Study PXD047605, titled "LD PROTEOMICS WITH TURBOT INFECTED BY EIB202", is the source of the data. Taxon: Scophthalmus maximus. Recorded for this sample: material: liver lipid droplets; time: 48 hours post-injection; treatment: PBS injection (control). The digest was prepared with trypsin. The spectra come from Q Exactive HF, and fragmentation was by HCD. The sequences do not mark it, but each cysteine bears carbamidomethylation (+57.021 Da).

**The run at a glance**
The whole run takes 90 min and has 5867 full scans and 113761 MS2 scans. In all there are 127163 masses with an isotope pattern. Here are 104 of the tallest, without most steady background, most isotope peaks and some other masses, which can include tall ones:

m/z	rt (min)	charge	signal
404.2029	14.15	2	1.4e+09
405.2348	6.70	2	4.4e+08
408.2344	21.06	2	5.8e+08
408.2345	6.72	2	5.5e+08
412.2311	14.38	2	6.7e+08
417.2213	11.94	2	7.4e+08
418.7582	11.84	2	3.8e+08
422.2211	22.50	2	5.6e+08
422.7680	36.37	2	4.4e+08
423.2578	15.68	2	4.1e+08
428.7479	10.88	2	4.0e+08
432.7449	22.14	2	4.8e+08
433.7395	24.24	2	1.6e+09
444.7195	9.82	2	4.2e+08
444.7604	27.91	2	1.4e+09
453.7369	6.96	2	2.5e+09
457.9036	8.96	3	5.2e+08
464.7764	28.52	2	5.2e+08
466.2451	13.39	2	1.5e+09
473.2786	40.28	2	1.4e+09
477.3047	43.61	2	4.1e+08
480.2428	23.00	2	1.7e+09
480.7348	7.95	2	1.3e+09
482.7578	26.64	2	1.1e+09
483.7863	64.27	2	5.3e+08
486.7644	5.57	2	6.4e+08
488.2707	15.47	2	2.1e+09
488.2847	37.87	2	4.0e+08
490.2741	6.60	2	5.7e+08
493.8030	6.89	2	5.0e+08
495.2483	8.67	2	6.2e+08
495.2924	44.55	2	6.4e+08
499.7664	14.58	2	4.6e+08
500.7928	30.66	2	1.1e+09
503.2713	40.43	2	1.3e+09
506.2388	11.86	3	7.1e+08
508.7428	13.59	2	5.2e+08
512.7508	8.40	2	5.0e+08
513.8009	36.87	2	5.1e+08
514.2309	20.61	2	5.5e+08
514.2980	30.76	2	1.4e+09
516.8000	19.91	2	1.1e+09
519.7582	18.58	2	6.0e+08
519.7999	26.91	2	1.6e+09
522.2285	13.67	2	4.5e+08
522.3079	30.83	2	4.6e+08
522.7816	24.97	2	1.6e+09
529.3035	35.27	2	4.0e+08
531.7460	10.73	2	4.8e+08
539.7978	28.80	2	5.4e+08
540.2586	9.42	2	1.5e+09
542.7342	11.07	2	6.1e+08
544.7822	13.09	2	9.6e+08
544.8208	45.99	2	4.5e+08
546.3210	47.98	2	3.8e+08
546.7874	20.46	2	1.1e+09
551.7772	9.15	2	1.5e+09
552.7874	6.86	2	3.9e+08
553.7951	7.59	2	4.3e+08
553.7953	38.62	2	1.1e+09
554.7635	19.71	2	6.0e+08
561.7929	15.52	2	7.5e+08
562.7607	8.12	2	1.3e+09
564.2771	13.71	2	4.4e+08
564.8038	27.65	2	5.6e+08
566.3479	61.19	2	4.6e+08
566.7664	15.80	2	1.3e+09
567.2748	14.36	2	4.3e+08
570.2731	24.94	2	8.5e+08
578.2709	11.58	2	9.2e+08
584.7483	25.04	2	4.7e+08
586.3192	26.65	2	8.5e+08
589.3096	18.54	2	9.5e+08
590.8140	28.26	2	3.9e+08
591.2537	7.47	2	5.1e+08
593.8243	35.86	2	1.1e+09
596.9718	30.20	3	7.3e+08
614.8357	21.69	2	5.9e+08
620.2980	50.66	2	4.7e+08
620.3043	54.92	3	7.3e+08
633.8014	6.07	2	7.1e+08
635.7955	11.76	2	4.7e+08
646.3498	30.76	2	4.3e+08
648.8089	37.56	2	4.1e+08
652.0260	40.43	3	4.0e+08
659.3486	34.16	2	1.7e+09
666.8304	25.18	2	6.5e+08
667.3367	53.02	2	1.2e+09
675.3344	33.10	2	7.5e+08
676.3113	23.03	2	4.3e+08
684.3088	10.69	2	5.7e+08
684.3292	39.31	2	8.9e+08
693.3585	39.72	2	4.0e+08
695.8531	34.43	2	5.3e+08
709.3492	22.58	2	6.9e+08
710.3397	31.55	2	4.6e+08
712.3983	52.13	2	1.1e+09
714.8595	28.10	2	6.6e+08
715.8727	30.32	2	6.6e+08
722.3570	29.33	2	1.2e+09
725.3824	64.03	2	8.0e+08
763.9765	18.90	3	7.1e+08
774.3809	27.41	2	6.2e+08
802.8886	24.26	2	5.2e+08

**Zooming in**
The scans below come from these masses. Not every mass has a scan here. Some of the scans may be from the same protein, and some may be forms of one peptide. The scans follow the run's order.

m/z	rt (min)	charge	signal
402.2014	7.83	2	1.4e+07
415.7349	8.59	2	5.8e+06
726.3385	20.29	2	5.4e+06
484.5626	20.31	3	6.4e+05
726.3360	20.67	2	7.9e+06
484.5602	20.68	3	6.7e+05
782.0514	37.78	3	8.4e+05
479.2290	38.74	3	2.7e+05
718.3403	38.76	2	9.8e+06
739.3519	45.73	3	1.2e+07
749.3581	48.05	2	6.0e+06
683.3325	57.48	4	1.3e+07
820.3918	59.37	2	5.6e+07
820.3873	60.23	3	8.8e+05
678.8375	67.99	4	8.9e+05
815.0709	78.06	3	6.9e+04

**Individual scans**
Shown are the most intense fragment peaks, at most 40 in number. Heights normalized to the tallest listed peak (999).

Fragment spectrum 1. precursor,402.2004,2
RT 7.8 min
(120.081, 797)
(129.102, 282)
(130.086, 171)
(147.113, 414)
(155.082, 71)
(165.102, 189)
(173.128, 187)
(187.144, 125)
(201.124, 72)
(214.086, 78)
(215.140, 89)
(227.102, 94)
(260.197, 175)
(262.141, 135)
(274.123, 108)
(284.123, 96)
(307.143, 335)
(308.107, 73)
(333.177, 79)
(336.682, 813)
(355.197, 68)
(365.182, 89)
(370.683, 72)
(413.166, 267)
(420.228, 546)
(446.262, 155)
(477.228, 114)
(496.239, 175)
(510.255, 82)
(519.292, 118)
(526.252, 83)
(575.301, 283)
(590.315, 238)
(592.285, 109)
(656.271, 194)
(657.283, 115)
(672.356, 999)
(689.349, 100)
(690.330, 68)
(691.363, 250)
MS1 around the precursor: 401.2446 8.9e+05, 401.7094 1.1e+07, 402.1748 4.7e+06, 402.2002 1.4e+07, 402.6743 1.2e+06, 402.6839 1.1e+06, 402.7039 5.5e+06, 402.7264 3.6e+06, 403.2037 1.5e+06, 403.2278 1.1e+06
Match: MPEGEIK
Conf.: 0.98
Protein: NADH dehydrogenase [ubiquinone] iron-sulfur protein 2, mitochondrial (F2P81_009531, A0A6A4SZC0)
Identified fragments: y1-H2O (129.102), y1-NH3 (130.086), y1 (147.113), y2 (260.197), int. PEG (284.123), y6²⁺ (336.682), int. PEGE (413.166), y4 (446.262), int. PEGEI (526.252), y5 (575.301), b6 (657.283), y6 (672.356)

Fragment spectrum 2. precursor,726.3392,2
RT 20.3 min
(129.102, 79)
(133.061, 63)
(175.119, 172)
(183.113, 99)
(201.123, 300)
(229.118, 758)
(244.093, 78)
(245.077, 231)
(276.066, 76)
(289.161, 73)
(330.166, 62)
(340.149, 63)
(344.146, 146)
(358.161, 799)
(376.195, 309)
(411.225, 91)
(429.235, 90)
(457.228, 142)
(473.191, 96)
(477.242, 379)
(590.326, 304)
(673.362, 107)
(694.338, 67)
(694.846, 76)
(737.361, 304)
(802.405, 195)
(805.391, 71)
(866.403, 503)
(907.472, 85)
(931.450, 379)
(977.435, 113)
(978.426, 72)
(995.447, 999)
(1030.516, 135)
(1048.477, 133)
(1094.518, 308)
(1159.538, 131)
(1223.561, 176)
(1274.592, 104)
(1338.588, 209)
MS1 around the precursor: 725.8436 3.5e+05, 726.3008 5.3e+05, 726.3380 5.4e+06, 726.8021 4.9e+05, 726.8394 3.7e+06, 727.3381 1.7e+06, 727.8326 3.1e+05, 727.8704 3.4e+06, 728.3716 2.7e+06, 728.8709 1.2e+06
Match: IDEVEEM(ox)LTSNR
Conf.: 0.99
Protein: NADH dehydrogenase [ubiquinone] iron-sulfur protein 2, mitochondrial (F2P81_009531, A0A6A4SZC0)
Identified fragments: y1 (175.119), a2 (201.123), b2 (229.118), int. DE (245.077), y2 (289.161), a3 (330.166), b3-H2O (340.149), int. DEV (344.146), b3 (358.161), y3 (376.195), a4 (429.235), b4 (457.228), int. DEVE (473.191), y4 (477.242), y5 (590.326), y6-CH4SO (673.362), p-CH4SO²⁺ (694.338), p-CH4SO²⁺ isotope (694.846), y6 (737.361), y7-CH4SO (802.405), y7 (866.403), y8-CH4SO (931.450), y8-H2O (977.435), y8-NH3 (978.426), y8 (995.447), y9-CH4SO (1030.516), y9 (1094.518), y10 (1223.561), y11-CH4SO (1274.592), y11 (1338.588)

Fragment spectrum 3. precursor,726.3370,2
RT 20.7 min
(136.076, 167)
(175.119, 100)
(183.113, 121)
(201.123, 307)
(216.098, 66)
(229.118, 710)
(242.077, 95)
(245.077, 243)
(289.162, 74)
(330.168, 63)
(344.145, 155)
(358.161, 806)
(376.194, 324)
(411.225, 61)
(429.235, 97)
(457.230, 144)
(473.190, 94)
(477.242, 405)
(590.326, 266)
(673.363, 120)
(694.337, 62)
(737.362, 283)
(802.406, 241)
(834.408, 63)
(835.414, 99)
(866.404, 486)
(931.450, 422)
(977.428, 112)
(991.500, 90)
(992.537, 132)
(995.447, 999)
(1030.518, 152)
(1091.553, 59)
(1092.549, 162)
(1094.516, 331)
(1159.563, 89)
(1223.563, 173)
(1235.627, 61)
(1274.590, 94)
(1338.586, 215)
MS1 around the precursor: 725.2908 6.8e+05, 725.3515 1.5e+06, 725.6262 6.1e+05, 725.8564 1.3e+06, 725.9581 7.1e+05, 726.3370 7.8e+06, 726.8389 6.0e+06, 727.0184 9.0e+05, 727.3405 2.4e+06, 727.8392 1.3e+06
Same precursor as scan 2 and at about the same time. Recurring here: scan 2's y4, y5, y6, y7, y8, y9, y10 and y11.
Match: IDEVEEM(ox)LTSNR
Conf.: 0.99
Protein: NADH dehydrogenase [ubiquinone] iron-sulfur protein 2, mitochondrial (F2P81_009531, A0A6A4SZC0)
Identified fragments: y1 (175.119), a2 (201.123), b2 (229.118), int. DE (245.077), y2 (289.162), a3 (330.168), int. DEV (344.145), b3 (358.161), y3 (376.194), a4 (429.235), b4 (457.230), int. DEVE (473.190), y4 (477.242), y5 (590.326), y6-CH4SO (673.363), p-CH4SO²⁺ (694.337), y6 (737.362), y7-CH4SO (802.406), y7 (866.404), y8-CH4SO (931.450), y8-H2O (977.428), y8 (995.447), y9-CH4SO (1030.518), y9 (1094.516), y10-CH4SO (1159.563), y10 (1223.563), y11-CH4SO (1274.590), y11 (1338.586)

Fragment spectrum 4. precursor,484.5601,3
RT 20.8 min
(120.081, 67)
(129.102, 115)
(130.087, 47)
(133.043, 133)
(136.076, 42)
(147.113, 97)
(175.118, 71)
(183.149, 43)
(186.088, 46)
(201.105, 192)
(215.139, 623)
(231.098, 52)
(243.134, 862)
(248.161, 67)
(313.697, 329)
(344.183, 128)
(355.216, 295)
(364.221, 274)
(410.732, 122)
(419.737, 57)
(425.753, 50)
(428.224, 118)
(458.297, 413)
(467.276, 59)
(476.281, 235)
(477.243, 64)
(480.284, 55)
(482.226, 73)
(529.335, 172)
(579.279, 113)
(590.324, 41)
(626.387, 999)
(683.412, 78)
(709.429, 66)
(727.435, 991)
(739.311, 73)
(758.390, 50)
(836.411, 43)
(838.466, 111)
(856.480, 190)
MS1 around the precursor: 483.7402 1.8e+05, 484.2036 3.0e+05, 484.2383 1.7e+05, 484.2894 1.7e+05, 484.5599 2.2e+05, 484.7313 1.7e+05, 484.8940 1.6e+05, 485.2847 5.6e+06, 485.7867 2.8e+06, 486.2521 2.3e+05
Same neutral mass as scan 3, at another charge and at about the same time. Shared peaks include scan 3's y1, y4 and y5.
Match: IDEVEEM(ox)LTSNR
Conf.: 0.90
Protein: NADH dehydrogenase [ubiquinone] iron-sulfur protein 2, mitochondrial (F2P81_009531, A0A6A4SZC0)
Identified fragments: y1 (175.118), y4 (477.243), y5 (590.324)
Probable second peptide in the scan: LETPAPLTK (2+), giving y1 (147.113), b2 (243.134), y2 (248.161), b3 (344.183), y4 (458.297), y5 (529.335), y6 (626.387), y7 (727.435), y8 (856.480)

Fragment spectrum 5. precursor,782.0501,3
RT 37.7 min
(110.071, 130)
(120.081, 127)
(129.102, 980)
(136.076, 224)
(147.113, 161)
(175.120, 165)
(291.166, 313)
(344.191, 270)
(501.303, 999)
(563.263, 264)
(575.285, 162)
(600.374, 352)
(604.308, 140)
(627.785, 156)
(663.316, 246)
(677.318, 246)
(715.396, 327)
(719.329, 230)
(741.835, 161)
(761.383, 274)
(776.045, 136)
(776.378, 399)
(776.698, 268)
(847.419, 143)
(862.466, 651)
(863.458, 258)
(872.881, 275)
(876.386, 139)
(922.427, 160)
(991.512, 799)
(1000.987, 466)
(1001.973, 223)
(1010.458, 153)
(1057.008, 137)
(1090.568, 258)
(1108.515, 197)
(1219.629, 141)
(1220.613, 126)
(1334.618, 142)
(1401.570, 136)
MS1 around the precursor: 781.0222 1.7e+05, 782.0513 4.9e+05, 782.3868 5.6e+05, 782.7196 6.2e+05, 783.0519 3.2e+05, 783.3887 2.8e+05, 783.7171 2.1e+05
Match: KSQPYDKYDEVEFDVPIGSK
Conf.: 0.99
Protein: NADH dehydrogenase [ubiquinone] iron-sulfur protein 2, mitochondrial (F2P81_009531, A0A6A4SZC0)
Identified fragments: imm. F (120.081), y1-H2O (129.102), imm. Y (136.076), y1 (147.113), y3 (291.166), b3 (344.191), y5 (501.303), b9²⁺ (563.263), y6 (600.374), b5 (604.308), b10²⁺ (627.785), b11²⁺ (677.318), y7 (715.396), b6 (719.329), b12²⁺ (741.835), p-H2O³⁺ (776.045), p-NH3³⁺ (776.378), b7 (847.419), y8 (862.466), b14²⁺ (872.881), b15²⁺ (922.427), y9 (991.512), y17²⁺ (1000.987), y10 (1090.568), y19²⁺ (1108.515), y11 (1219.629)

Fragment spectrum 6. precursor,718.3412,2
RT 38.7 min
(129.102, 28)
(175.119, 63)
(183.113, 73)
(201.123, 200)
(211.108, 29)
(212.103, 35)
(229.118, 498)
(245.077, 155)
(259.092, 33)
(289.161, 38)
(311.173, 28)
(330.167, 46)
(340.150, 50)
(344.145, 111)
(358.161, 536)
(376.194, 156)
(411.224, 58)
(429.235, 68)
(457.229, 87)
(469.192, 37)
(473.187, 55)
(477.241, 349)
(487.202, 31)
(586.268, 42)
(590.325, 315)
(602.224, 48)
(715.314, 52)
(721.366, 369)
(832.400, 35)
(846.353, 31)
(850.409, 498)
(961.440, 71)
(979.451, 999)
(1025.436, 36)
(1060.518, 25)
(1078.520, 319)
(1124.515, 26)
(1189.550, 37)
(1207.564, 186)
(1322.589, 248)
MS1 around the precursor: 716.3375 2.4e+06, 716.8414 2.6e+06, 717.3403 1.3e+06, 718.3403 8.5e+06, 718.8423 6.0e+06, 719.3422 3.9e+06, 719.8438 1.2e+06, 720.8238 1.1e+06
Against scan 4, the neutral mass is about 15.99 Da lighter. Recurring here: scan 4's y1, y4 and y5.
Match: IDEVEEMLTSNR
Conf.: 0.99
Protein: NADH dehydrogenase [ubiquinone] iron-sulfur protein 2, mitochondrial (F2P81_009531, A0A6A4SZC0)
Identified fragments: y1 (175.119), a2 (201.123), b2-H2O (211.108), b2 (229.118), int. DE (245.077), int. EE (259.092), y2 (289.161), a3 (330.167), b3-H2O (340.150), int. DEV (344.145), b3 (358.161), y3 (376.194), a4 (429.235), b4 (457.229), int. DEVE (473.187), y4 (477.241), int. EVEE (487.202), b5 (586.268), y5 (590.325), b6 (715.314), y6 (721.366), y7-H2O (832.400), b7 (846.353), y7 (850.409), y8-H2O (961.440), y8 (979.451), y9-H2O (1060.518), y9 (1078.520), y10-H2O (1189.550), y10 (1207.564), y11 (1322.589)

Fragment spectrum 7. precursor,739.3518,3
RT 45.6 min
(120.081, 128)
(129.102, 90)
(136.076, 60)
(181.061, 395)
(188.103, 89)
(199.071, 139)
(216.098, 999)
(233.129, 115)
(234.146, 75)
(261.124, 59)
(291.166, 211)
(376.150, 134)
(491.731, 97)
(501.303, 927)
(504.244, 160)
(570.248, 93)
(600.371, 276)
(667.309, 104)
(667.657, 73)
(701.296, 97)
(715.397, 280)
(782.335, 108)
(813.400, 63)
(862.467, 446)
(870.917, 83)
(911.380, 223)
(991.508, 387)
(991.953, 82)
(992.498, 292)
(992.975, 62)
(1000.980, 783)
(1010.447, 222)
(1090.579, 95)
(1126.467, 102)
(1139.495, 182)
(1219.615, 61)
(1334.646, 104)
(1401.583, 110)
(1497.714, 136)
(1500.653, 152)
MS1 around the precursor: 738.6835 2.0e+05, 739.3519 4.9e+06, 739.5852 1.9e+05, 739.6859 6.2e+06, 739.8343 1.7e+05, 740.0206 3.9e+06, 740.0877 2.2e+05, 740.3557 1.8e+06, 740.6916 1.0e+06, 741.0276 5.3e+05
Relative to scan 5, this peptide measures about 128.09 Da lighter. Shared peaks include that scan's y5, y6, y7, y8, y9, y10, y11 and y17²⁺. Shifted by that mass: scan 5's b3 to 216.098 (b2 here).
Match: SQPYDKYDEVEFDVPIGSK
Conf.: 0.99
Protein: NADH dehydrogenase [ubiquinone] iron-sulfur protein 2, mitochondrial (F2P81_009531, A0A6A4SZC0)
Identified fragments: imm. F (120.081), y1-H2O (129.102), imm. Y (136.076), a2 (188.103), b2-NH3 (199.071), b2 (216.098), int. PY-CO (233.129), y2 (234.146), int. PY (261.124), y3 (291.166), int. PYD (376.150), y5 (501.303), int. PYDK (504.244), y6 (600.371), int. PYDKY (667.309), y17³⁺ (667.657), y7 (715.397), int. PYDKYD (782.335), y14²⁺ (813.400), y8 (862.467), y15²⁺ (870.917), y9 (991.508), b17²⁺ (991.953), y17²⁺ (1000.980), y10 (1090.579), b9 (1126.467), y11 (1219.615), y12 (1334.646), y13 (1497.714)

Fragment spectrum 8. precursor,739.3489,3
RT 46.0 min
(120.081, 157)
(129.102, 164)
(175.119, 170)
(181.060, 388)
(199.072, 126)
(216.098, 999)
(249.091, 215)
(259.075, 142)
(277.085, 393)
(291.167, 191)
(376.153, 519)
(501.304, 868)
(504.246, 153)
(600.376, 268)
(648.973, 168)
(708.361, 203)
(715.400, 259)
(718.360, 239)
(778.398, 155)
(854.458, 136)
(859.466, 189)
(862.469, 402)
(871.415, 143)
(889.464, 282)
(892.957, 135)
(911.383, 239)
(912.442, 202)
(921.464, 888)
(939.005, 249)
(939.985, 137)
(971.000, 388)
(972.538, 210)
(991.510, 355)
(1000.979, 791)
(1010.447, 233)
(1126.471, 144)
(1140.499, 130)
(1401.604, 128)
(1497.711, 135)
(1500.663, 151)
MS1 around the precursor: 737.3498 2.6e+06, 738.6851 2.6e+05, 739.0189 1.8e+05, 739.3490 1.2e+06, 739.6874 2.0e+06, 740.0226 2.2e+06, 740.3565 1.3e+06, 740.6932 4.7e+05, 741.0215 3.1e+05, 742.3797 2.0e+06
The same precursor as scan 7 and at about the same time. Shared peaks include that scan's y3, y5, y6, y7, y8, y9, y13 and y17²⁺.
Match: SQPYDKYDEVEFDVPIGSK
Conf.: 0.99
Protein: NADH dehydrogenase [ubiquinone] iron-sulfur protein 2, mitochondrial (F2P81_009531, A0A6A4SZC0)
Identified fragments: imm. F (120.081), y1-H2O (129.102), b2-NH3 (199.072), b2 (216.098), y3 (291.167), int. PYD (376.153), y5 (501.304), int. PYDK (504.246), y6 (600.376), y7 (715.400), y8 (862.469), y9 (991.510), y17²⁺ (1000.979), b9 (1126.471), y13 (1497.711)

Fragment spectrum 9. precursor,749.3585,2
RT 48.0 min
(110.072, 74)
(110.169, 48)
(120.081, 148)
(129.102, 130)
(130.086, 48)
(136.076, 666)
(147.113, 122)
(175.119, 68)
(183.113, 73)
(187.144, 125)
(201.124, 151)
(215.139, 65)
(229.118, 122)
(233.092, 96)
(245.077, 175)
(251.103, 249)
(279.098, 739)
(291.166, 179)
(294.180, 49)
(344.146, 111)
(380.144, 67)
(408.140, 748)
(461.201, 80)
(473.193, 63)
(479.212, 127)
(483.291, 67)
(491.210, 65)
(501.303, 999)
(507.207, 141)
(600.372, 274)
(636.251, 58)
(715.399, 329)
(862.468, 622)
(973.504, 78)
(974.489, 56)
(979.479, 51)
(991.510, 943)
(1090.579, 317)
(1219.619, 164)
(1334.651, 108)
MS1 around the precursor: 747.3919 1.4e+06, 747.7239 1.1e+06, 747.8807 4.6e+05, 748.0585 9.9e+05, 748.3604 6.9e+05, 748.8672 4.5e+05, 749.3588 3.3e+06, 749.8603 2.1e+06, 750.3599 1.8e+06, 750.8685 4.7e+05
Against scan 8, this peptide measures about 718.32 Da lighter. Shared peaks include that scan's y3, y5, y6, y7, y8 and y9. Shifted by that mass: that scan's b9 to 408.140 (b3 here).
Match: YDEVEFDVPIGSK
Conf.: 0.99
Protein: NADH dehydrogenase [ubiquinone] iron-sulfur protein 2, mitochondrial (F2P81_009531, A0A6A4SZC0)
Identified fragments: imm. F (120.081), y1-H2O (129.102), y1-NH3 (130.086), imm. Y (136.076), y1 (147.113), int. EV-CO (201.124), int. EV (229.118), int. DE (245.077), a2 (251.103), b2 (279.098), y3 (291.166), int. DEV (344.146), a3 (380.144), b3 (408.140), a4 (479.212), y5-H2O (483.291), y5 (501.303), b4 (507.207), y6 (600.372), b5 (636.251), y7 (715.399), y8 (862.468), y9-H2O (973.504), y9-NH3 (974.489), y9 (991.510), y10 (1090.579), y11 (1219.619), y12 (1334.651)

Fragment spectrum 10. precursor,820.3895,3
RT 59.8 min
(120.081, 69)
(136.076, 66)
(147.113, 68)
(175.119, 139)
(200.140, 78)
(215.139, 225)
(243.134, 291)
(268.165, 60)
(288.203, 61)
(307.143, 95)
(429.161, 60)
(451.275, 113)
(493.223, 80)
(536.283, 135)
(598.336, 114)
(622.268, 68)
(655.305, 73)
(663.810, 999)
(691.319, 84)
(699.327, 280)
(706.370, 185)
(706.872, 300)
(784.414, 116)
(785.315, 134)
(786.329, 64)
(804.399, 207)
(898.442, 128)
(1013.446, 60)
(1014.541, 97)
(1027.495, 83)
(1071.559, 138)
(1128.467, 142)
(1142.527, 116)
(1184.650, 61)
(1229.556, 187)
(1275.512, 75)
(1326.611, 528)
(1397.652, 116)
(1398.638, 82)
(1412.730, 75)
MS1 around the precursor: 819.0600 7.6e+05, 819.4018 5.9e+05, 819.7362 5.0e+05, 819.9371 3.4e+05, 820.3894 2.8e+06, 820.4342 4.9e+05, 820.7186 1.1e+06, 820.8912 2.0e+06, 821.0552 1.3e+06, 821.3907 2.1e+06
Match: PGGVHQDLPLGLM(ox)DDIYEWCK
Conf.: 0.90
Protein: NADH dehydrogenase [ubiquinone] iron-sulfur protein 2, mitochondrial (F2P81_009531, A0A6A4SZC0)
Identified fragments: imm. Y (136.076), y1 (147.113), int. PLG (268.165), y2 (307.143), y3 (493.223), b11²⁺ (536.283), y4 (622.268), b7 (691.319), y5 (785.315), b8 (804.399), y7 (1013.446), b10 (1014.541), b11 (1071.559), y8 (1128.467), b12 (1184.650), y9 (1275.512)

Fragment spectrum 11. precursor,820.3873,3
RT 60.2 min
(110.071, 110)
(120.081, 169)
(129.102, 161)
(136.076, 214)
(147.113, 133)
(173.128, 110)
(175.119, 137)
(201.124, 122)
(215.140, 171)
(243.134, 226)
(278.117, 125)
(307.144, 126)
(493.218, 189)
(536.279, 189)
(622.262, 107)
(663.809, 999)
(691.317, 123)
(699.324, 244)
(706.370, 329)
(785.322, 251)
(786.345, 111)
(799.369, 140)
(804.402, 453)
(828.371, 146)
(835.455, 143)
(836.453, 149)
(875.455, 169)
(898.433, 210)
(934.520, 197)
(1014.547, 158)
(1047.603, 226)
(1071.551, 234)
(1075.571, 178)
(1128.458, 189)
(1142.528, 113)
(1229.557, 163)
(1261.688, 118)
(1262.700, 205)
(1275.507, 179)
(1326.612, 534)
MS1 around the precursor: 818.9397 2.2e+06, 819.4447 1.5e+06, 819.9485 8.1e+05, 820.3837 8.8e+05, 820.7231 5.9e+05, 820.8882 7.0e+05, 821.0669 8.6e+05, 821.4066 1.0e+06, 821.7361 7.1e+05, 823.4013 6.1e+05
Same precursor as scan 10 and at about the same time. Recurring here: that scan's b11²⁺, y1, y2, y3, y4, y5, y8 and y9.
Match: PGGVHQDLPLGLM(ox)DDIYEWCK
Conf.: 0.99
Protein: NADH dehydrogenase [ubiquinone] iron-sulfur protein 2, mitochondrial (F2P81_009531, A0A6A4SZC0)
Identified fragments: imm. H (110.071), y1-H2O (129.102), imm. Y (136.076), y1 (147.113), y2 (307.144), y3 (493.218), b11²⁺ (536.279), y4 (622.262), b7 (691.317), y5 (785.322), b8 (804.402), y13²⁺ (828.371), b10 (1014.547), b11 (1071.551), y8 (1128.458), y9 (1275.507)

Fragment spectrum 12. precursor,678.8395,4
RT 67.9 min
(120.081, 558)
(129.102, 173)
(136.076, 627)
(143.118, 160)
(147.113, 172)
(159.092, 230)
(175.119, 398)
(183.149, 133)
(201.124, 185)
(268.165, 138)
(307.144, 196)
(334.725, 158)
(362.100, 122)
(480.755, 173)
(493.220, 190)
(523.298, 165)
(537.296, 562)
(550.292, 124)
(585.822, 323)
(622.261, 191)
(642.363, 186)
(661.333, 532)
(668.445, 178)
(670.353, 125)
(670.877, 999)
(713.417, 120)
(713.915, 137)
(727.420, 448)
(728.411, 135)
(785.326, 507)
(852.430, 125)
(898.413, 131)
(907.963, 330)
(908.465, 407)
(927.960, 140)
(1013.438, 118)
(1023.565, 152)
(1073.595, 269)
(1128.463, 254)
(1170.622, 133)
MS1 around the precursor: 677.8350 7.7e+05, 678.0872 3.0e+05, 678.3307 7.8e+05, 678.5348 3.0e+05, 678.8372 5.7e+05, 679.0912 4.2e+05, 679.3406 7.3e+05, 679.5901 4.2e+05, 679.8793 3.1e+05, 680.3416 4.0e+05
Relative to scan 10, this peptide measures about 253.18 Da heavier. Recurring here: scan 10's y1, y2, y3, y4, y5, y7 and y8.
Match: IRPGGVHQDLPLGLMDDIYEWCK
Conf.: 0.99
Protein: NADH dehydrogenase [ubiquinone] iron-sulfur protein 2, mitochondrial (F2P81_009531, A0A6A4SZC0)
Identified fragments: y1-H2O (129.102), imm. Y (136.076), y1 (147.113), imm. W (159.092), b3-H2O²⁺ (175.119), int. PLG (268.165), y2 (307.144), int. MDD (362.100), b9²⁺ (480.755), y3 (493.220), b10²⁺ (537.296), b11²⁺ (585.822), y4 (622.261), b12²⁺ (642.363), b13²⁺ (670.877), b14²⁺ (727.420), y5 (785.326), y6 (898.413), b17²⁺ (907.963), b17²⁺ isotope (908.465), y7 (1013.438), b10 (1073.595), y8 (1128.463), b11 (1170.622)

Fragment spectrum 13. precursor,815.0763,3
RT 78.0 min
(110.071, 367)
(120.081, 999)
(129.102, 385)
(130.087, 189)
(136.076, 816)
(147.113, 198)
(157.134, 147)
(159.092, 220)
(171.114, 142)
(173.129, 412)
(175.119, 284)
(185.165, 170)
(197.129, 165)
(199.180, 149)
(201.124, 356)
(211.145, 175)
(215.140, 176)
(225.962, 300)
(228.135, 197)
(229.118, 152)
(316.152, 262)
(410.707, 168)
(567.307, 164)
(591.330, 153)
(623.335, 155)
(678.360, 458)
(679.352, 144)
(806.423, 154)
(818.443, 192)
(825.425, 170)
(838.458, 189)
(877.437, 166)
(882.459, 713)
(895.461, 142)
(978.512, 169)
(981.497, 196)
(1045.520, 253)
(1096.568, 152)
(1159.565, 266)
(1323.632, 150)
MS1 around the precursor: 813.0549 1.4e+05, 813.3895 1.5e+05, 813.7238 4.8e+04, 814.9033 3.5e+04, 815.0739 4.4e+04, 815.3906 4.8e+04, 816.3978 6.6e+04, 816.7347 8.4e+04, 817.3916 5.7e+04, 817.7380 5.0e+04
Match: TVDIGVISAEDALNYGFSGVM(ox)LR
Conf.: 0.90
Protein: NADH dehydrogenase [ubiquinone] iron-sulfur protein 2, mitochondrial (F2P81_009531, A0A6A4SZC0)
Identified fragments: imm. F (120.081), imm. Y (136.076), int. IG (171.114), a2 (173.129), y1 (175.119), b2 (201.124), int. LN (228.135), int. DI (229.118), b3 (316.152), b6-H2O (567.307), y5 (591.330), y6 (678.360), y7 (825.425), b9-H2O (838.458), y8 (882.459), y9 (1045.520), y10 (1159.565)

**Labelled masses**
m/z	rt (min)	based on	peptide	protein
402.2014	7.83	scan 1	MPEGEIK	NADH dehydrogenase [ubiquinone] iron-sulfur protein 2, mitochondrial (A0A6A4SZC0)
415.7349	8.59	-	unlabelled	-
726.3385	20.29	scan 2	IDEVEEM(ox)LTSNR	NADH dehydrogenase [ubiquinone] iron-sulfur protein 2, mitochondrial (A0A6A4SZC0)
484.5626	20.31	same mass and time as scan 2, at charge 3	IDEVEEM(ox)LTSNR	NADH dehydrogenase [ubiquinone] iron-sulfur protein 2, mitochondrial (A0A6A4SZC0)
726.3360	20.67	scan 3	IDEVEEM(ox)LTSNR	NADH dehydrogenase [ubiquinone] iron-sulfur protein 2, mitochondrial (A0A6A4SZC0)
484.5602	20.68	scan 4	IDEVEEM(ox)LTSNR	NADH dehydrogenase [ubiquinone] iron-sulfur protein 2, mitochondrial (A0A6A4SZC0)
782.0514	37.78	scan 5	KSQPYDKYDEVEFDVPIGSK	NADH dehydrogenase [ubiquinone] iron-sulfur protein 2, mitochondrial (A0A6A4SZC0)
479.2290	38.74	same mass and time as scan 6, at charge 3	IDEVEEMLTSNR	NADH dehydrogenase [ubiquinone] iron-sulfur protein 2, mitochondrial (A0A6A4SZC0)
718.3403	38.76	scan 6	IDEVEEMLTSNR	NADH dehydrogenase [ubiquinone] iron-sulfur protein 2, mitochondrial (A0A6A4SZC0)
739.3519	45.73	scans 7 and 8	SQPYDKYDEVEFDVPIGSK	NADH dehydrogenase [ubiquinone] iron-sulfur protein 2, mitochondrial (A0A6A4SZC0)
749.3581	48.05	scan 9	YDEVEFDVPIGSK	NADH dehydrogenase [ubiquinone] iron-sulfur protein 2, mitochondrial (A0A6A4SZC0)
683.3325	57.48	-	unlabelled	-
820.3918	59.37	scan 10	PGGVHQDLPLGLM(ox)DDIYEWCK	NADH dehydrogenase [ubiquinone] iron-sulfur protein 2, mitochondrial (A0A6A4SZC0)
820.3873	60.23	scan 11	PGGVHQDLPLGLM(ox)DDIYEWCK	NADH dehydrogenase [ubiquinone] iron-sulfur protein 2, mitochondrial (A0A6A4SZC0)
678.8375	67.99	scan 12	IRPGGVHQDLPLGLMDDIYEWCK	NADH dehydrogenase [ubiquinone] iron-sulfur protein 2, mitochondrial (A0A6A4SZC0)
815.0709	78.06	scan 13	TVDIGVISAEDALNYGFSGVM(ox)LR	NADH dehydrogenase [ubiquinone] iron-sulfur protein 2, mitochondrial (A0A6A4SZC0)

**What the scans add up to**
- Scans 1, 2, 3, 4, 5, 6, 7, 8, 9, 10, 11, 12 and 13: 8 peptides of NADH dehydrogenase [ubiquinone] iron-sulfur protein 2, mitochondrial (F2P81_009531, A0A6A4SZC0). These scans cover residues 1013-1035, 1041-1052, 1058-1080, 1090-1109 and 1137-1143 of its 1249 residues.